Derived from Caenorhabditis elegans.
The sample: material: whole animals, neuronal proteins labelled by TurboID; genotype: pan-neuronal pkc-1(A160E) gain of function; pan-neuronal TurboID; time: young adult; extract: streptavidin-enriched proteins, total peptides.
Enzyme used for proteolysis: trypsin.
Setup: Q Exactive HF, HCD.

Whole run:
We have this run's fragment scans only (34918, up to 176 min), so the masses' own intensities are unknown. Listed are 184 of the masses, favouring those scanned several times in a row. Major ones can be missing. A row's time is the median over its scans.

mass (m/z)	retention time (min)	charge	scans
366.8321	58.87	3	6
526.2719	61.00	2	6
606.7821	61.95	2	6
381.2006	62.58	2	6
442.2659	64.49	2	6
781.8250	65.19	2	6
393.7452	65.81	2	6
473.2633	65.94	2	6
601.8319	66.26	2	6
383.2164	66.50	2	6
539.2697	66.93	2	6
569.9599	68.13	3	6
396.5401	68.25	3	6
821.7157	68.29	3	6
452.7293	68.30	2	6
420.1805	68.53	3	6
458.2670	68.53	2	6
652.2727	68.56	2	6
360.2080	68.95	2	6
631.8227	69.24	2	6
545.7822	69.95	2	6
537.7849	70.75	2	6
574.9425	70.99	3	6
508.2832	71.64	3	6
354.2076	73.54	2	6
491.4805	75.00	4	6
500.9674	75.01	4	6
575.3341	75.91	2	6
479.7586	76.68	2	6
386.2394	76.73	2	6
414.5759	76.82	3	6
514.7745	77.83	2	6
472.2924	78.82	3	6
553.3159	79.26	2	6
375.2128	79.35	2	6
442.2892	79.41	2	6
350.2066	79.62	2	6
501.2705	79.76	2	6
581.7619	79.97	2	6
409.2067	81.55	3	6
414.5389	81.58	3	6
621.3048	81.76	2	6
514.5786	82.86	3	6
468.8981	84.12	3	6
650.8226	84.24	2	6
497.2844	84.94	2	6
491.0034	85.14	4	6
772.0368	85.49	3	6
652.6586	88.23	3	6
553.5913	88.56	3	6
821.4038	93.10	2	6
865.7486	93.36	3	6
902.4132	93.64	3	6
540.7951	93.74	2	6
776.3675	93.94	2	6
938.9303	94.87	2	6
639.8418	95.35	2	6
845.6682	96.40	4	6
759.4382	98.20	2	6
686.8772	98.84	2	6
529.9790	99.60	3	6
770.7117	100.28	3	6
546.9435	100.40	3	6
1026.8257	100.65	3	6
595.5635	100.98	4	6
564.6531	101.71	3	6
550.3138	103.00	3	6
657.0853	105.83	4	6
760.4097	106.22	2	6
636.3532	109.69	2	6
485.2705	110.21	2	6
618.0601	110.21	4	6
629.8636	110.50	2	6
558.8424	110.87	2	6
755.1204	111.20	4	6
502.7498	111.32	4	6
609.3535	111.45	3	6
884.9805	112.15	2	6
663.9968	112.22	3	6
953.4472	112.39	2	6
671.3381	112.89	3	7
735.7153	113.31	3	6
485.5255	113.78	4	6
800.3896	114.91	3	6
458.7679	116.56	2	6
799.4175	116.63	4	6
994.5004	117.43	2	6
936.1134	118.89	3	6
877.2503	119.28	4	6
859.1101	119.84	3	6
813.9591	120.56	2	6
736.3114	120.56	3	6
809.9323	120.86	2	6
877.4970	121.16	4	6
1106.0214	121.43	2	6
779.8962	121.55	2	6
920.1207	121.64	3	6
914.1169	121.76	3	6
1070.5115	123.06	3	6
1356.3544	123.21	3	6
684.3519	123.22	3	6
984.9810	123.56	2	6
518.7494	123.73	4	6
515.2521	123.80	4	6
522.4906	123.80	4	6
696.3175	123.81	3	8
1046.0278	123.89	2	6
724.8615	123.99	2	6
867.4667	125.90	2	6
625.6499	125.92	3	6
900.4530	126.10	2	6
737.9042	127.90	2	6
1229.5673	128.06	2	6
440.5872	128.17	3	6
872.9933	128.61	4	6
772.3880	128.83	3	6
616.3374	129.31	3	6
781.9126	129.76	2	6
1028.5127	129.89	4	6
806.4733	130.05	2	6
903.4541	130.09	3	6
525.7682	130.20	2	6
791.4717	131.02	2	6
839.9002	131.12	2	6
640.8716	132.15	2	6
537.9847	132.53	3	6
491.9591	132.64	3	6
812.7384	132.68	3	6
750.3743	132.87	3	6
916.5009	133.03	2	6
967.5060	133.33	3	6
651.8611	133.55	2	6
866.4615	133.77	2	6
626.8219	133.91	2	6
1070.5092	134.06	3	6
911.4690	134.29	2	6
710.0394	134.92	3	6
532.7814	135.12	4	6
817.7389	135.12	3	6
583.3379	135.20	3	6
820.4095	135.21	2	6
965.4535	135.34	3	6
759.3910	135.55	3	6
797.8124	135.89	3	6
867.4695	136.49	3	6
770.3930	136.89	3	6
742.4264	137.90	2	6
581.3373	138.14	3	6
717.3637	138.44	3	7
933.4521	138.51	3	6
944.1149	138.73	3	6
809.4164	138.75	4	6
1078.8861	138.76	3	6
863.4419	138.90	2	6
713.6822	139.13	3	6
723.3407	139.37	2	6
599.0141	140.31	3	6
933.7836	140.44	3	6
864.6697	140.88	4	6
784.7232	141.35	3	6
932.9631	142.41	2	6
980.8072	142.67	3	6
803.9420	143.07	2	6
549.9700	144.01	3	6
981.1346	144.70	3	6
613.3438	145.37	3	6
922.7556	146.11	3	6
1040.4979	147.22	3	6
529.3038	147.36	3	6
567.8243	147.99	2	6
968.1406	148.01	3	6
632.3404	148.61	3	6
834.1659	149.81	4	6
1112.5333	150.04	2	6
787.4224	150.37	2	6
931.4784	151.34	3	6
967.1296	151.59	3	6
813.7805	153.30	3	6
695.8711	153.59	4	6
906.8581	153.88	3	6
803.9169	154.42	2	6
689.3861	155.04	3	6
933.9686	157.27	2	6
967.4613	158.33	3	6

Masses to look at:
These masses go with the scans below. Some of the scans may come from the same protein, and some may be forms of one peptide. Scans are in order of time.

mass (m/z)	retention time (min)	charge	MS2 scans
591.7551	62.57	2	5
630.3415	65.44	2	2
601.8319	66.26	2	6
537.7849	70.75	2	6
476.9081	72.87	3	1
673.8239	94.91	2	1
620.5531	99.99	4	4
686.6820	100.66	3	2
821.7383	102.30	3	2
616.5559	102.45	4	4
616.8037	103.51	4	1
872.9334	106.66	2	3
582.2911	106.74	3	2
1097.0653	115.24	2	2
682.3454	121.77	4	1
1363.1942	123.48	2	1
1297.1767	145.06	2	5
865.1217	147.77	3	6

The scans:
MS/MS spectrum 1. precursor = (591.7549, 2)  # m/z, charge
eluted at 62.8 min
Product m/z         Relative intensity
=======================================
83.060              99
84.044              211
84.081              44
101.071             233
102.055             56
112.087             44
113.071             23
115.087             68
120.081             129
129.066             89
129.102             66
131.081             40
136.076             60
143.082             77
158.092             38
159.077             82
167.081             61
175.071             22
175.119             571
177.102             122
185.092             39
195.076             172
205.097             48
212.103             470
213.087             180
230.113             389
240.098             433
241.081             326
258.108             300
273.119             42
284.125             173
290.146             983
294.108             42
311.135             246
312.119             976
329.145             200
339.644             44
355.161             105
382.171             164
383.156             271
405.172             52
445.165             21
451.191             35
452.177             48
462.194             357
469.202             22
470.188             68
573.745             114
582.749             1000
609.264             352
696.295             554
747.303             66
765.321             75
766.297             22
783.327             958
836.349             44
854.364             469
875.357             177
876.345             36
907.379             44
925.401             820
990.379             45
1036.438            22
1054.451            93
Proposed sequence: QEAASSFGDDR (firm, 99%)
Annotation: 582.749 prec-H2O 2+; 290.146 y(2); 312.119 b(3)-NH3; 783.327 y(7); 925.401 y(9); 175.119 y(1); 696.295 y(6); 854.364 y(8); 240.098 b(2)-H2O; 230.113 a(2); 462.194 y(4); 609.264 y(5); 241.081 b(2)-NH3; 258.108 b(2); 383.156 b(4)-NH3; 311.135 b(3)-H2O; 101.071 a(1); 84.044 imm(E-H2O); 329.145 b(3); 875.357 b(9)-H2O; 382.171 b(4)-H2O; 120.081 imm(F); 177.102 internal FG-CO; 1054.451 y(10); 159.077 internal AS; 143.082 internal AA; 765.321 y(7)-H2O; 470.188 b(5)-NH3; 115.087 internal AA-CO; 102.055 imm(E); 405.172 y(3); 205.097 internal FG; 990.379 b(10)-H2O; 339.644 y(6)-H2O 2+; 112.087 imm(R-NH3); 836.349 y(8)-H2O; 273.119 y(2)-NH3; 131.081 internal AS-CO; 158.092 y(1)-NH3; 876.345 b(9)-NH3; 175.071 internal SS; 469.202 b(5)-H2O; 1036.438 y(10)-H2O; 766.297 y(7)-NH3; 445.165 y(4)-NH3

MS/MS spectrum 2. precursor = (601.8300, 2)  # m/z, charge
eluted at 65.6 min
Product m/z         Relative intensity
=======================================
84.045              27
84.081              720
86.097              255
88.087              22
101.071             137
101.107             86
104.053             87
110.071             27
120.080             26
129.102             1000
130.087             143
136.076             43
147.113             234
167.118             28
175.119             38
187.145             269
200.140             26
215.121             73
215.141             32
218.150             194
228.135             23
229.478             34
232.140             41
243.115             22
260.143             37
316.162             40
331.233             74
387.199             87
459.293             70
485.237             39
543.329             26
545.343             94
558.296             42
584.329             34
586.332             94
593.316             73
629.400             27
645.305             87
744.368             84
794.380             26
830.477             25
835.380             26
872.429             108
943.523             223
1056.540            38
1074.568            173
Proposed sequence: KMGEQAVQLAK (firm, 99%)
Annotation: 129.102 y(1)-H2O; 84.081 imm(K-NH3); 86.097 imm(L/I); 147.113 y(1); 943.523 y(9); 218.150 y(2); 1074.568 y(10); 130.087 y(1)-NH3; 101.071 imm(Q); 872.429 b(8); 104.053 imm(M); 645.305 b(6); 101.107 a(1); 744.368 b(7); 331.233 y(3); 593.316 prec-NH3 2+; 459.293 y(4); 1056.540 b(10); 260.143 b(2); 629.400 y(6); 84.045 imm(E-H2O); 200.140 y(2)-H2O; 243.115 b(2)-NH3

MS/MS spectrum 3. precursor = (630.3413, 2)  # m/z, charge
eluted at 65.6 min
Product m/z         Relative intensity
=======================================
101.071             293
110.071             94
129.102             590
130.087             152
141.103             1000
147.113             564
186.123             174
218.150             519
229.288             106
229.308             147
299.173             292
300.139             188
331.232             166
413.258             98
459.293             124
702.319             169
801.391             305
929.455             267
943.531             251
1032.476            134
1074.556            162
Relative to scan 2, the neutral mass is about 57.02 Da heavier. Shared peaks include scan 2's y(1), y(2), y(3), y(4), y(9) and y(10). Shifted by that mass: that scan's b(6) to 702.319, b(7) to 801.391, b(8) to 929.455.
Proposed sequence: [Carbamidomethyl]-KMGEQAVQLAK (fair, 70%); alternatively K[Carbamidomethyl]MGEQAVQLAK (speculative, 20%)
Annotation, taking the likeliest candidate: 129.102 y(1)-H2O; 147.113 y(1); 218.150 y(2); 801.391 b(7); 101.071 imm(Q); 299.173 internal QAV; 929.455 b(8); 943.531 y(9); 300.139 b(2)-NH3; 186.123 b(1); 702.319 b(6); 331.232 y(3); 1074.556 y(10); 130.087 y(1)-NH3; 459.293 y(4)

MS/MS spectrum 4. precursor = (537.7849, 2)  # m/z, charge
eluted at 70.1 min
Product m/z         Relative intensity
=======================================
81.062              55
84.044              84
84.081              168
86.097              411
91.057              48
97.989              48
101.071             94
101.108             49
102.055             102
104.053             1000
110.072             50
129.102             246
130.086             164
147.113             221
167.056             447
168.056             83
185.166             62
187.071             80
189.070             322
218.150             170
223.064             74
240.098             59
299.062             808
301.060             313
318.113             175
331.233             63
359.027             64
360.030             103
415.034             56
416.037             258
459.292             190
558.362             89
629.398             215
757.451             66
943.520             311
Compared with scan 2, this peptide measures about 128.09 Da lighter. Recurring here: that scan's y(1), y(2), y(3), y(4), y(6) and y(9).
Proposed sequence: MGEQAVQLAK (firm, 99%)
Annotation: 104.053 imm(M); 86.097 imm(L/I); 189.070 b(2); 943.520 y(9); 129.102 y(1)-H2O; 147.113 y(1); 629.398 y(6); 459.292 y(4); 318.113 b(3); 218.150 y(2); 84.081 imm(K-NH3); 130.086 y(1)-NH3; 102.055 imm(E); 101.071 imm(Q); 558.362 y(5); 84.044 imm(E-H2O); 187.071 internal GE; 757.451 y(7); 331.233 y(3); 101.108 imm(K)

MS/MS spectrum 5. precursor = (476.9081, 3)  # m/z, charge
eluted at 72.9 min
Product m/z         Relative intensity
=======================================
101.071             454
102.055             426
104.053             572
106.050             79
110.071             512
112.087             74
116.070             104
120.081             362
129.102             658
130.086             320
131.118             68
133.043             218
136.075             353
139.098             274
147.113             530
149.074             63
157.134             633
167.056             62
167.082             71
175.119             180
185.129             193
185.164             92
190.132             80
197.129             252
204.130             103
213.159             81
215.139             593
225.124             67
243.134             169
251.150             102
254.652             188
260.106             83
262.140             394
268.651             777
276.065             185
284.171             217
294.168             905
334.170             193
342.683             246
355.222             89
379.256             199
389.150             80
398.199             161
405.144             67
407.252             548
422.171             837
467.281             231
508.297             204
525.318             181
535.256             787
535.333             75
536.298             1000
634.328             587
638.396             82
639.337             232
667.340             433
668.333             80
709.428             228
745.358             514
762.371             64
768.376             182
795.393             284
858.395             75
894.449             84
Proposed sequence: RHIEMQVLC[Carbamidomethyl]DK (firm, 99%)
Annotation: 536.298 b(4); 294.168 b(2); 422.171 y(3); 535.256 y(4); 268.651 b(4) 2+; 129.102 y(1)-H2O; 215.139 internal IE-CO; 634.328 y(5); 104.053 imm(M); 407.252 b(3); 147.113 y(1); 745.358 y(6)-NH3; 110.071 imm(H); 101.071 imm(Q); 667.340 b(5); 102.055 imm(E); 262.140 y(2); 130.086 y(1)-NH3; 795.393 b(6); 639.337 a(5); 133.043 imm(C(cam)); 508.297 a(4); 379.256 a(3); 334.170 b(5) 2+; 276.065 internal C[Carbamidomethyl]D; 243.134 internal IE; 398.199 b(6) 2+; 204.130 b(3) 2+; 251.150 internal HI; 185.164 internal VL-CO; 260.106 internal MQ; 213.159 internal VL; 389.150 internal EMQ; 112.087 imm(R-NH3); 225.124 internal IE-H2O; 405.144 y(3)-NH3

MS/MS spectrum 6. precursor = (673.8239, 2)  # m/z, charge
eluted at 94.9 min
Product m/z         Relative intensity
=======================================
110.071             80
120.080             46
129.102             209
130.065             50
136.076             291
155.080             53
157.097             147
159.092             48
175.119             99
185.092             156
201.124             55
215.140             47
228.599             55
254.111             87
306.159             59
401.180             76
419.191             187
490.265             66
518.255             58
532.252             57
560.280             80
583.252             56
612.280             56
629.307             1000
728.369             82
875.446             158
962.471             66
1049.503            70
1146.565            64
Proposed sequence: EAPSSFVPPEMR (firm, 99%)
Annotation: 629.307 y(5); 419.191 internal PSSF; 875.446 y(7); 185.092 internal PS; 157.097 internal PS-CO; 175.119 y(1); 728.369 y(6); 1049.503 y(9); 962.471 y(8); 1146.565 y(10); 306.159 y(2); 532.252 y(4); 612.280 y(5)-NH3; 120.080 imm(F)

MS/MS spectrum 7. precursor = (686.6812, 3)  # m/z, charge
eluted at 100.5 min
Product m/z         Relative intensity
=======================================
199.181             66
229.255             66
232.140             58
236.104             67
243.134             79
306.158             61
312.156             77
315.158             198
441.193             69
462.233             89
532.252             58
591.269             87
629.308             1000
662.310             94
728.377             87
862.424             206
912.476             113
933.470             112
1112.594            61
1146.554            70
Relative to scan 6, the neutral mass is about 711.39 Da heavier. The peaks in common include that scan's y(2), y(4), y(5), y(6) and y(10).
Proposed sequence: NQKVIEEAPSSFVPPEMR (good, 90%)
Annotation: 629.308 y(5); 315.158 y(5) 2+; 912.476 b(8); 933.470 b(17)-H2O 2+; 728.377 y(6); 243.134 internal IE; 1146.554 y(10); 306.158 y(2); 532.252 y(4)

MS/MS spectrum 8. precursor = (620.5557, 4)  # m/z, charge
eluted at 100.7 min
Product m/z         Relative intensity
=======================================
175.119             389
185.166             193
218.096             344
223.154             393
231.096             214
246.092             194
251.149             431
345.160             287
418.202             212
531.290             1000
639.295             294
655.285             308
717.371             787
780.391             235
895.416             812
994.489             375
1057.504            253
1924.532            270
Proposed sequence: HIEM[Oxidation]QVLC[Carbamidomethyl]DKHGNALWLNER (good, 90%)
Annotation: 531.290 y(4); 717.371 y(5); 251.149 b(2); 223.154 a(2); 175.119 y(1); 655.285 b(5); 418.202 y(3)

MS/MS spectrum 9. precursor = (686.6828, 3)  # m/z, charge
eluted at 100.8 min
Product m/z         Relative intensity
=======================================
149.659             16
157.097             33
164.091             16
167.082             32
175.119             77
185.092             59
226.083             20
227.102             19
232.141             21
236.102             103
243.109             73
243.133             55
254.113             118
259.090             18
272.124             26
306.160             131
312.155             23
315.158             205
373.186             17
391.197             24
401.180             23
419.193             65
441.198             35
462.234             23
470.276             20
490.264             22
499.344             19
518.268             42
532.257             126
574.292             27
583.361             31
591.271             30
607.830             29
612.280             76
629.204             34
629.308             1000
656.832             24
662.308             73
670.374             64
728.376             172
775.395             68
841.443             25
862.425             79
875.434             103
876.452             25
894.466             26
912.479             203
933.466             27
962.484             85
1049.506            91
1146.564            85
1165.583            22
The same precursor as scan 7 and at about the same time. Recurring here: scan 7's b(8), y(2), y(4), y(5), y(5) 2+, y(6) and y(10).
Proposed sequence: NQKVIEEAPSSFVPPEMR (firm, 99%)
Annotation: 629.308 y(5); 315.158 y(5) 2+; 912.479 b(8); 728.376 y(6); 306.160 y(2); 532.257 y(4); 254.113 internal PSS-H2O; 1049.506 y(9); 962.484 y(8); 1146.564 y(10); 175.119 y(1); 612.280 y(5)-NH3; 243.109 b(2); 419.193 internal PSSF; 185.092 internal PS; 243.133 internal IE; 157.097 internal PS-CO; 167.082 internal PS-H2O; 583.361 b(5); 933.466 b(17)-H2O 2+; 894.466 b(8)-H2O; 272.124 internal PSS; 841.443 b(7); 656.832 b(12)-H2O 2+; 1165.583 b(11)-H2O; 226.083 b(2)-NH3; 470.276 b(4); 227.102 internal PE

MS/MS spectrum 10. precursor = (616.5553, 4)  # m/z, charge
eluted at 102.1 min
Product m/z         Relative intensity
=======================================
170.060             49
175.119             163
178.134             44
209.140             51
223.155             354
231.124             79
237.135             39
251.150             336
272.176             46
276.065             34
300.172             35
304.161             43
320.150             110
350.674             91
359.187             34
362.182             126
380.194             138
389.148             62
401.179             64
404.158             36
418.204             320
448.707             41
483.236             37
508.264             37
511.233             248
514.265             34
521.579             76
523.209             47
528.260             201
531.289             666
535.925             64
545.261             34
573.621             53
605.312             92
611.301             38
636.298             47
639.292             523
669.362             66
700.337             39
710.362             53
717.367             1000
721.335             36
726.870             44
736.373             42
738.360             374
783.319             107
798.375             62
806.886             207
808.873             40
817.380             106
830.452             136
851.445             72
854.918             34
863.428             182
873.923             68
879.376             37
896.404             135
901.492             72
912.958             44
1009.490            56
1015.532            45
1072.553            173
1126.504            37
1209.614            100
Relative to scan 8, the neutral mass is about 16.00 Da lighter. The peaks in common include scan 8's b(2), y(1), y(3), y(4) and y(5). Shifted by that mass: scan 8's b(5) to 639.292.
Proposed sequence: HIEMQVLC[Carbamidomethyl]DKHGNALWLNER (firm, 99%)
Annotation: 717.367 y(5); 531.289 y(4); 639.292 b(5); 738.360 b(6); 223.155 a(2); 251.150 b(2); 418.204 y(3); 511.233 b(4); 806.886 y(13) 2+; 863.428 y(14) 2+; 1072.553 y(9); 175.119 y(1); 380.194 b(3); 830.452 y(6); 362.182 b(3)-H2O; 320.150 b(5) 2+; 817.380 b(14) 2+; 1209.614 y(10); 605.312 y(10) 2+; 350.674 y(5)-NH3 2+; 521.579 b(13) 3+; 851.445 b(7); 901.492 y(7); 873.923 b(15) 2+; 669.362 y(11) 2+; 401.179 y(3)-NH3; 389.148 internal EMQ; 798.375 y(13)-NH3 2+; 710.362 a(6); 272.176 internal LW-CO; 1015.532 y(8); 726.870 y(12) 2+; 912.958 y(15) 2+; 304.161 y(2); 808.873 b(14)-NH3 2+; 700.337 y(5)-NH3; 611.301 a(5); 483.236 a(4); 1126.504 b(9); 404.158 internal C[Carbamidomethyl]DK; 721.335 b(6)-NH3; 300.172 internal LW; 854.918 y(14)-NH3 2+; 359.187 y(5) 2+; 276.065 internal C[Carbamidomethyl]D; 545.261 b(14) 3+; 514.265 y(4)-NH3

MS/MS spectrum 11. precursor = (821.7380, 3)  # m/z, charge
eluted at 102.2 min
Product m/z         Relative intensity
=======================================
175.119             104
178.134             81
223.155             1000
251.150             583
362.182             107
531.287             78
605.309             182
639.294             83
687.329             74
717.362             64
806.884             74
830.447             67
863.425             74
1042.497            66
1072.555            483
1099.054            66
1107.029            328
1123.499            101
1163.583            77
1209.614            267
Same neutral mass as scan 10, at another charge and at about the same time. Recurring here: that scan's y(4), y(5), y(6), y(9), y(10), y(10) 2+, y(13) 2+ and y(14) 2+.
Proposed sequence: HIEMQVLC[Carbamidomethyl]DKHGNALWLNER (firm, 99%)
Annotation: 223.155 a(2); 251.150 b(2); 1072.555 y(9); 1107.029 y(18) 2+; 1209.614 y(10); 605.309 y(10) 2+; 362.182 b(3)-H2O; 175.119 y(1); 639.294 b(5); 531.287 y(4); 1163.583 y(19) 2+; 863.425 y(14) 2+; 687.329 b(11)-H2O 2+; 806.884 y(13) 2+; 830.447 y(6); 1042.497 y(17) 2+; 717.362 y(5)

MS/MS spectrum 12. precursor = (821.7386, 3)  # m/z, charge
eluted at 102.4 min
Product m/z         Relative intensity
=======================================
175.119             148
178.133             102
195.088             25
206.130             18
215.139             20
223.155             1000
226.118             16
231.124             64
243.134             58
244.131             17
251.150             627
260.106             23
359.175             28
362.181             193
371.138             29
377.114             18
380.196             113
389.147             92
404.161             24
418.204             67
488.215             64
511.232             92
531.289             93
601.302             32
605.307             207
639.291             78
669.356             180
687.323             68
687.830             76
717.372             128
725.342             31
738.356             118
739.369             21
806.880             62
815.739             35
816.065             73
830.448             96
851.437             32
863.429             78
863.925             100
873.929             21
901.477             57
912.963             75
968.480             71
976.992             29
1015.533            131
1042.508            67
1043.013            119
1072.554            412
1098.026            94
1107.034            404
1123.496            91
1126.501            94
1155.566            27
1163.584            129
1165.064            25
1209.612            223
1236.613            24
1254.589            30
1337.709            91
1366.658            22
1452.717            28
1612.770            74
Same precursor as scan 11 and at about the same time. Shared peaks include that scan's y(9), y(10), y(10) 2+, y(13) 2+, y(14) 2+, y(17) 2+, y(18) 2+ and y(19) 2+.
Proposed sequence: HIEMQVLC[Carbamidomethyl]DKHGNALWLNER (firm, 99%)
Annotation: 223.155 a(2); 251.150 b(2); 1072.554 y(9); 1107.034 y(18) 2+; 1209.612 y(10); 605.307 y(10) 2+; 362.181 b(3)-H2O; 669.356 y(11) 2+; 175.119 y(1); 1015.533 y(8); 1163.584 y(19) 2+; 717.372 y(5); 1043.013 y(17) 2+ iso1; 738.356 b(6); 380.196 b(3); 863.925 y(14) 2+ iso1; 830.448 y(6); 1126.501 b(9); 1098.026 y(18)-H2O 2+; 531.289 y(4); 511.232 b(4); 389.147 internal EMQ; 1337.709 y(11); 639.291 b(5); 863.429 y(14) 2+; 687.830 b(11)-H2O 2+ iso1; 912.963 y(15) 2+; 1612.770 y(13); 816.065 prec-NH3 3+; 968.480 y(16)-NH3 2+; 687.323 b(11)-H2O 2+; 1042.508 y(17) 2+; 418.204 y(3); 488.215 internal EMQV; 806.880 y(13) 2+; 243.134 internal IE; 901.477 y(7); 815.739 prec-H2O 3+; 851.437 b(7); 1254.589 b(10); 976.992 y(16) 2+; 371.138 internal EMQ-H2O; 1452.717 y(12); 359.175 internal MQV; 195.088 internal HG; 404.161 internal C[Carbamidomethyl]DK; 260.106 internal MQ; 873.929 b(15) 2+; 215.139 internal IE-CO

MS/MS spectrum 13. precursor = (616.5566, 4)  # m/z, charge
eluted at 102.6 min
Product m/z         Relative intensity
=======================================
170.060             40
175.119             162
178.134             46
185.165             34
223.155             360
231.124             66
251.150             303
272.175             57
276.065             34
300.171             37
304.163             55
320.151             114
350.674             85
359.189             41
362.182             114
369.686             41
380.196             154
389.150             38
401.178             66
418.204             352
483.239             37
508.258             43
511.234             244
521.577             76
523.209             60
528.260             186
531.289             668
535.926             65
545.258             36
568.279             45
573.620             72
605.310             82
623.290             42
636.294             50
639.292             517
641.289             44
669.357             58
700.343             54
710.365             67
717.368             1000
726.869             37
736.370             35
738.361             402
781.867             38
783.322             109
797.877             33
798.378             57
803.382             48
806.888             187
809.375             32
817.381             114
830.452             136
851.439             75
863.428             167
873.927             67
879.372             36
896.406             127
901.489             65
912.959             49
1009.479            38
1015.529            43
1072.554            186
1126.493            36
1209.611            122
The same neutral mass as scan 12, at another charge and at about the same time. Recurring here: scan 12's y(8), y(9), y(10), y(10) 2+, y(11) 2+, y(13) 2+, y(14) 2+ and y(15) 2+.
Proposed sequence: HIEMQVLC[Carbamidomethyl]DKHGNALWLNER (firm, 99%)
Annotation: 717.368 y(5); 531.289 y(4); 639.292 b(5); 738.361 b(6); 223.155 a(2); 418.204 y(3); 251.150 b(2); 511.234 b(4); 806.888 y(13) 2+; 1072.554 y(9); 863.428 y(14) 2+; 175.119 y(1); 380.196 b(3); 830.452 y(6); 1209.611 y(10); 320.151 b(5) 2+; 362.182 b(3)-H2O; 817.381 b(14) 2+; 350.674 y(5)-NH3 2+; 605.310 y(10) 2+; 521.577 b(13) 3+; 851.439 b(7); 873.927 b(15) 2+; 710.365 a(6); 401.178 y(3)-NH3; 901.489 y(7); 669.357 y(11) 2+; 798.378 y(13)-NH3 2+; 272.175 internal LW-CO; 304.163 y(2); 700.343 y(5)-NH3; 912.959 y(15) 2+; 1015.529 y(8); 359.189 y(5) 2+; 369.686 b(6) 2+; 781.867 b(13) 2+; 389.150 internal EMQ; 300.171 internal LW; 483.239 a(4); 726.869 y(12) 2+; 545.258 b(14) 3+; 1126.493 b(9); 276.065 internal C[Carbamidomethyl]D; 797.877 y(13)-H2O 2+

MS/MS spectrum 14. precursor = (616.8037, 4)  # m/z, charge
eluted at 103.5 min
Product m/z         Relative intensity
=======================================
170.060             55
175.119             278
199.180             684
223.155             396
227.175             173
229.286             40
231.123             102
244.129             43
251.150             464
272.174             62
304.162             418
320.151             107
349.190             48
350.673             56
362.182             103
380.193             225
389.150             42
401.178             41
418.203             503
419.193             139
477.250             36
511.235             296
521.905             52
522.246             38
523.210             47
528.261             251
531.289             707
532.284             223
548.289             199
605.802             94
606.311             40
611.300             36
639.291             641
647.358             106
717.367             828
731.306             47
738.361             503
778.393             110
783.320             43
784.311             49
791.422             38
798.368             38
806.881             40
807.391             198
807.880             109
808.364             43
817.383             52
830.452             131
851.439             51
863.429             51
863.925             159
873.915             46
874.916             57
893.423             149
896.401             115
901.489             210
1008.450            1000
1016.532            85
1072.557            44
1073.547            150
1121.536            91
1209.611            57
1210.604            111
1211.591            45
Compared with scan 13, this peptide measures about 0.99 Da heavier. Shared peaks include scan 13's b(7), y(1), y(2), y(3), y(4), y(5), y(6) and y(7). Shifted by that mass, divided by the ion's charge: scan 13's b(13) 3+ to 521.905, y(9) to 1073.547, y(10) to 1210.604, y(10) 2+ to 605.802, y(14) 2+ to 863.925.
Proposed sequence: HIEMQVLC[Carbamidomethyl]DKHGN[Deamidated]ALWLNER (tentative, 60%); alternatively HIEMQVLC[Carbamidomethyl]DKHGNALWLNER isolated at M+1 (tentative, 40%)
Annotation, taking the likeliest candidate: 717.367 y(5); 531.289 y(4); 639.291 b(5); 418.203 y(3); 738.361 b(6); 251.150 b(2); 304.162 y(2); 223.155 a(2); 511.235 b(4); 175.119 y(1); 528.261 y(9)-H2O 2+; 380.193 b(3); 901.489 y(7); 863.925 y(14) 2+; 1073.547 y(9); 830.452 y(6); 1210.604 y(10); 320.151 b(5) 2+; 362.182 b(3)-H2O; 605.802 y(10) 2+; 350.673 y(5)-NH3 2+; 521.905 b(13) 3+; 851.439 b(7); 244.129 internal DK; 389.150 internal EMQ; 401.178 y(3)-NH3; 798.368 y(13)-H2O 2+; 611.300 a(5)

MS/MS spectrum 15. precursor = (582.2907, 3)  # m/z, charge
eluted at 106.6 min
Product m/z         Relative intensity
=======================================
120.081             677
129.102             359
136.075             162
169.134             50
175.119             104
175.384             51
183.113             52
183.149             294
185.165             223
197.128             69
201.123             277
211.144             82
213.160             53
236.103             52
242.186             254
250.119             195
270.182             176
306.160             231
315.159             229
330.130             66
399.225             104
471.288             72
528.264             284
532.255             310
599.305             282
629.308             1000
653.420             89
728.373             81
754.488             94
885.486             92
Compared with scan 7, the neutral mass is about 313.17 Da lighter. The peaks in common include that scan's y(2), y(4), y(5), y(5) 2+ and y(6). Moved by the same mass: that scan's b(8) to 599.305 (b(5) here).
Proposed sequence: [Carbamidomethyl]-VIEEAPSSFVPPEMR (fair, 70%)
Annotation: 629.308 y(5); 120.081 imm(F); 129.102 a(1); 532.255 y(4); 528.264 b(4); 599.305 b(5); 242.186 a(2); 306.160 y(2); 315.159 y(5) 2+; 270.182 b(2); 175.119 y(1); 399.225 b(3); 728.373 y(6); 197.128 internal VP; 330.130 internal EEA; 169.134 internal VP-CO

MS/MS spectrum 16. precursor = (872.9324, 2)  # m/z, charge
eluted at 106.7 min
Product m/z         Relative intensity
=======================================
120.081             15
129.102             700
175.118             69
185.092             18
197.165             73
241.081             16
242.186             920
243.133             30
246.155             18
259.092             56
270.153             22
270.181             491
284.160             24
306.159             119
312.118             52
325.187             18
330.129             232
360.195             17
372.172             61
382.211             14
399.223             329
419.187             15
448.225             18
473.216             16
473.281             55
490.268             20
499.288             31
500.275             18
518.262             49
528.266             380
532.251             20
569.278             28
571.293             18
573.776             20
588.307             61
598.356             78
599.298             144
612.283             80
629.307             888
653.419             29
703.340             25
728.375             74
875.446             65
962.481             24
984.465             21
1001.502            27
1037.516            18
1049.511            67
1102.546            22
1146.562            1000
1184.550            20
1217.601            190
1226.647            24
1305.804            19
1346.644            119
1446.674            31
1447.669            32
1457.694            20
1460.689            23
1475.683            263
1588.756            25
Against scan 7, the neutral mass is about 313.17 Da lighter. Shared peaks include that scan's y(2), y(4), y(5), y(6) and y(10). Shifted by that mass: that scan's b(8) to 599.298 (b(5) here).
Proposed sequence: [Carbamidomethyl]-VIEEAPSSFVPPEMR (good, 85%)
Annotation: 1146.562 y(10); 242.186 a(2); 629.307 y(5); 129.102 a(1); 270.181 b(2); 528.266 b(4); 399.223 b(3); 1475.683 y(13); 330.129 internal EEA; 1217.601 y(11); 599.298 b(5); 1346.644 y(12); 306.159 y(2); 612.283 y(5)-NH3; 728.375 y(6); 175.118 y(1); 1049.511 y(9); 875.446 y(7); 259.092 internal EE; 312.118 internal EEA-H2O; 518.262 internal PSSFV; 243.133 internal IE; 1588.756 y(14); 962.481 y(8); 1457.694 y(13)-H2O; 573.776 y(10) 2+; 532.251 y(4); 185.092 internal PS; 500.275 a(4); 241.081 internal EE-H2O; 120.081 imm(F)

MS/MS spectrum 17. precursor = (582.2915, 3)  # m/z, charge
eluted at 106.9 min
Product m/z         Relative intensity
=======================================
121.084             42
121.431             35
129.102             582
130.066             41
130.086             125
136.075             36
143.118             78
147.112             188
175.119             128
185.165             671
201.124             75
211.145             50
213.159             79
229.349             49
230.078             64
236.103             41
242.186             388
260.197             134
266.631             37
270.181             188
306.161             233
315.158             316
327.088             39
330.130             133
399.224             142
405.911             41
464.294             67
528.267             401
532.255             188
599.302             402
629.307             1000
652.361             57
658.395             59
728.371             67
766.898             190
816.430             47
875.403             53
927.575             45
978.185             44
Same neutral mass as scan 16, in a different charge state and at about the same time. Shared peaks include that scan's b(3), b(4), b(5), y(1), y(2), y(4), y(5) and y(6).
Proposed sequence: [Carbamidomethyl]-VIEEAPSSFVPPEMR (fair, 75%)
Annotation: 629.307 y(5); 129.102 a(1); 599.302 b(5); 528.267 b(4); 242.186 a(2); 315.158 y(5) 2+; 306.161 y(2); 270.181 b(2); 532.255 y(4); 399.224 b(3); 330.130 internal EEA; 175.119 y(1); 728.371 y(6); 266.631 y(4) 2+

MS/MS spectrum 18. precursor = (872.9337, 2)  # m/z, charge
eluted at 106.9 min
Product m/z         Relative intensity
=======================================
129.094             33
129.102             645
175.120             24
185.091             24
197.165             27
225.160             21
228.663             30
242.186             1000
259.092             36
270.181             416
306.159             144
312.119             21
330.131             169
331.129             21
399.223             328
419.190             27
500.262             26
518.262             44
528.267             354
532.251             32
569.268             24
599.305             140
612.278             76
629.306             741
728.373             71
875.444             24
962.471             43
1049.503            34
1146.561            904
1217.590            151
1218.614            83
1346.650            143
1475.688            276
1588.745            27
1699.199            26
The same precursor as scan 16 and at about the same time. Shared peaks include scan 16's y(7), y(8), y(9), y(10), y(11), y(12), y(13) and y(14).
Proposed sequence: [Carbamidomethyl]-VIEEAPSSFVPPEMR (good, 85%)
Annotation: 242.186 a(2); 1146.561 y(10); 629.306 y(5); 129.102 a(1); 270.181 b(2); 528.267 b(4); 399.223 b(3); 1475.688 y(13); 330.131 internal EEA; 1217.590 y(11); 306.159 y(2); 1346.650 y(12); 599.305 b(5); 612.278 y(5)-NH3; 728.373 y(6); 518.262 internal PSSFV; 962.471 y(8); 259.092 internal EE; 1049.503 y(9); 532.251 y(4); 1588.745 y(14); 419.190 internal PSSF; 185.091 internal PS; 875.444 y(7); 175.120 y(1); 312.119 internal EEA-H2O

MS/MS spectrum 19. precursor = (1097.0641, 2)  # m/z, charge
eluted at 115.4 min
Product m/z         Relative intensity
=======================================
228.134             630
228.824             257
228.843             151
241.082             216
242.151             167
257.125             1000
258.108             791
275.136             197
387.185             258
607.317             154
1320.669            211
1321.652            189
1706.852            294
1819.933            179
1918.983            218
Proposed sequence: LQVEHPITEC[Carbamidomethyl]ITGIDIVQQ (good, 90%)
Annotation: 257.125 y(2)-H2O; 258.108 y(2)-NH3; 228.134 internal QV; 1706.852 b(15); 1918.983 b(17); 1320.669 b(11); 275.136 y(2); 1819.933 b(16); 242.151 b(2); 607.317 b(5)

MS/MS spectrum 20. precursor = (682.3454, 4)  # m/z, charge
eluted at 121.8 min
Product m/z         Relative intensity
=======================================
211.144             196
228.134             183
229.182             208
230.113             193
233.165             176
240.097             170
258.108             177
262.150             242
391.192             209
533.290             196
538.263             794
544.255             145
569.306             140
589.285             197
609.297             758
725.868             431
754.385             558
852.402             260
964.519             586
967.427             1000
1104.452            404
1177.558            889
Proposed sequence: VSYGHPLPITQEQVPLN[Deamidated]GWAFESR (good, 90%)
Annotation: 967.427 y(8); 1177.558 y(10); 538.263 y(4); 609.297 y(5); 964.519 b(9); 754.385 b(7); 725.868 b(13) 2+; 852.402 y(7); 262.150 y(2); 391.192 y(3); 589.285 y(10) 2+; 533.290 b(10) 2+; 211.144 internal PL; 230.113 internal TQ; 228.134 internal QV; 258.108 internal QE; 240.097 internal QE-H2O; 544.255 b(5)

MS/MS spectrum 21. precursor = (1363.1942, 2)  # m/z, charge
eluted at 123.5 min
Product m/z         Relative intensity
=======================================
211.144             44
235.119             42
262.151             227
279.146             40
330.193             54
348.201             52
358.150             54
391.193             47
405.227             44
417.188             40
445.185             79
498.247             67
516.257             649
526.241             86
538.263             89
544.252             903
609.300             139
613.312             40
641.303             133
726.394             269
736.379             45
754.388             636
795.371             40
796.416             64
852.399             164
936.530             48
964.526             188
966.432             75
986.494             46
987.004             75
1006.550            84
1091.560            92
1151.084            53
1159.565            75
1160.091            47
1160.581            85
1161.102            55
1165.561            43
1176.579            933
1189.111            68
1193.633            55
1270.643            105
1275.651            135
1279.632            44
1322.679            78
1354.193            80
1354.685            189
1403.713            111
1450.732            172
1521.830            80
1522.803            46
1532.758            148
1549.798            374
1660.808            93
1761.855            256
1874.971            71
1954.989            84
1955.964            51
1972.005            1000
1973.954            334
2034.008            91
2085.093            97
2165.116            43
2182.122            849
Relative to scan 20, this peptide measures about 0.98 Da lighter. Shared peaks include that scan's b(5), b(7), b(9), y(2), y(3), y(4), y(5) and y(7). Moved by the same mass: that scan's y(8) to 966.432, y(10) to 1176.579.
Proposed sequence: VSYGHPLPITQEQVPLNGWAFESR (firm, 99%)
Annotation: 1972.005 y(17); 1176.579 y(10); 544.252 b(5); 2182.122 y(19); 516.257 a(5); 754.388 b(7); 1549.798 b(14); 726.394 a(7); 1761.855 y(15); 262.151 y(2); 1354.685 prec-NH3 2+; 964.526 b(9); 1450.732 b(13); 852.399 y(7); 1532.758 y(13); 609.300 y(5); 1275.651 y(11); 641.303 b(6); 1403.713 y(12); 2085.093 y(18); 1660.808 y(14); 1091.560 y(19) 2+; 538.263 y(4); 526.241 b(5)-H2O; 1354.193 prec-H2O 2+; 445.185 internal SYGH; 1322.679 b(12); 987.004 y(17) 2+ iso1; 1159.565 y(10)-NH3; 966.432 y(8); 1193.633 b(11); 358.150 internal YGH; 1151.084 y(20)-H2O 2+; 348.201 internal HPL; 936.530 a(9); 391.193 y(3); 1160.091 y(20) 2+; 986.494 y(17) 2+; 736.379 b(7)-H2O; 211.144 internal PL; 405.227 internal GHPL; 2165.116 y(19)-NH3; 235.119 internal HP; 795.371 y(6); 613.312 a(6)

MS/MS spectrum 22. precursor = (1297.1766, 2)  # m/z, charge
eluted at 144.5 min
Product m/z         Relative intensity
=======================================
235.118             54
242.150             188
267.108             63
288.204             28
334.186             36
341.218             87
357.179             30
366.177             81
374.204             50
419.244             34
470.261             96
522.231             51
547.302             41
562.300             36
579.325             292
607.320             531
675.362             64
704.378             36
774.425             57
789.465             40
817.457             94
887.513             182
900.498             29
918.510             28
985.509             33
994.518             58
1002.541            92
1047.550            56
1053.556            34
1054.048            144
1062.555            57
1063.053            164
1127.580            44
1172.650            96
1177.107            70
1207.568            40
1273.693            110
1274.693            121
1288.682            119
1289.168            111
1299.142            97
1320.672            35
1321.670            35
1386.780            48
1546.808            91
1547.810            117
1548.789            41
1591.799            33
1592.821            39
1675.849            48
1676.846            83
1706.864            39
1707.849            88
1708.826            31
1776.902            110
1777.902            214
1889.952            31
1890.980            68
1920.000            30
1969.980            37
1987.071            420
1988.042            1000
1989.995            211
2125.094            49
Relative to scan 19, the neutral mass is about 400.22 Da heavier. Shared peaks include scan 19's b(2), b(5) and b(11). Moved by the same mass: that scan's y(2) to 675.362 (y(5) here).
Proposed sequence: LQVEHPITEC[Carbamidomethyl]ITGIDIVQQMLR (firm, 99%)
Annotation: 607.320 b(5); 579.325 a(5); 1777.902 y(15) iso1; 242.150 b(2); 887.513 y(7); 1054.048 y(18)-NH3 2+; 1274.693 y(11) iso1; 1547.810 y(13) iso1; 1776.902 y(15); 1273.693 y(11); 1172.650 y(10); 470.261 b(4); 817.457 b(7); 1002.541 y(8); 1546.808 y(13); 341.218 b(3); 1676.846 y(14) iso1; 366.177 internal VEH; 675.362 y(5); 267.108 internal EH; 1062.555 y(18) 2+; 774.425 y(6); 1047.550 b(9); 235.118 internal HP; 1675.849 y(14); 1386.780 y(12); 547.302 y(4); 1207.568 b(10); 789.465 a(7); 704.378 b(6); 1321.670 b(11) iso1; 1320.672 b(11); 1053.556 y(18)-H2O 2+; 419.244 y(3); 985.509 y(8)-NH3; 1591.799 b(14); 357.179 internal QVE; 900.498 b(8)-H2O; 918.510 b(8); 288.204 y(2)

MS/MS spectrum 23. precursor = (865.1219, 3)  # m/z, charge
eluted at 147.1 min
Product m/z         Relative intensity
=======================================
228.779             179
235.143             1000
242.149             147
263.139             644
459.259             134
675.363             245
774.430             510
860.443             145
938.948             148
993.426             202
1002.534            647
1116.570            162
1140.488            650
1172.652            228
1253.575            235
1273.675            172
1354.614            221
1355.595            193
The same neutral mass as scan 22, in a different charge state, but 3 min later. Recurring here: that scan's b(2), y(5), y(6), y(8), y(10) and y(11).
Proposed sequence: LQVEHPITEC[Carbamidomethyl]ITGIDIVQQMLR (good, 90%)
Annotation: 1002.534 y(8); 774.430 y(6); 675.363 y(5); 1172.652 y(10); 1273.675 y(11); 242.149 b(2)

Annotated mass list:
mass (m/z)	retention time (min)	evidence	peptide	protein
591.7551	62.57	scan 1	QEAASSFGDDR	pcca-1
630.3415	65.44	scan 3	[Carbamidomethyl]-KMGEQAVQLAK (site uncertain)	pcca-1
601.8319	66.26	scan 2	KMGEQAVQLAK	pcca-1
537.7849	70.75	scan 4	MGEQAVQLAK	pcca-1
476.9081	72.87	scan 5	RHIEMQVLC[Carbamidomethyl]DK	pcca-1
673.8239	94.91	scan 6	EAPSSFVPPEMR	pcca-1
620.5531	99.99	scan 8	HIEM[Oxidation]QVLC[Carbamidomethyl]DKHGNALWLNER	pcca-1
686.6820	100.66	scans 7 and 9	NQKVIEEAPSSFVPPEMR	pcca-1
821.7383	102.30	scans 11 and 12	HIEMQVLC[Carbamidomethyl]DKHGNALWLNER	pcca-1
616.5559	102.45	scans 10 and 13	HIEMQVLC[Carbamidomethyl]DKHGNALWLNER	pcca-1
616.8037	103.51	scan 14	HIEMQVLC[Carbamidomethyl]DKHGN[Deamidated]ALWLNER (uncertain)	pcca-1
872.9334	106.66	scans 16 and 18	[Carbamidomethyl]-VIEEAPSSFVPPEMR	pcca-1
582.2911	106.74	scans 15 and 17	[Carbamidomethyl]-VIEEAPSSFVPPEMR (uncertain)	pcca-1, if the peptide is right
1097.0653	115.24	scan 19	LQVEHPITEC[Carbamidomethyl]ITGIDIVQQ	pcca-1
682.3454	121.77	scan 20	VSYGHPLPITQEQVPLN[Deamidated]GWAFESR	pcca-1
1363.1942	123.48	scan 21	VSYGHPLPITQEQVPLNGWAFESR	pcca-1
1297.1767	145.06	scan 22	LQVEHPITEC[Carbamidomethyl]ITGIDIVQQMLR	pcca-1
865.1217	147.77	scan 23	LQVEHPITEC[Carbamidomethyl]ITGIDIVQQMLR	pcca-1

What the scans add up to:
- Scans 1, 2, 3, 4, 5, 6, 7, 8, 9, 10, 11, 12, 13, 14, 16, 18, 19, 20, 21, 22 and 23: 11 peptides of Propionyl-CoA carboxylase alpha chain, mitochondrial (pcca-1, Q19842). These scans cover residues 233-243, 254-274, 282-299, 301-311 and 340-385 of its 724 residues. Scans 15 and 17 may belong here too.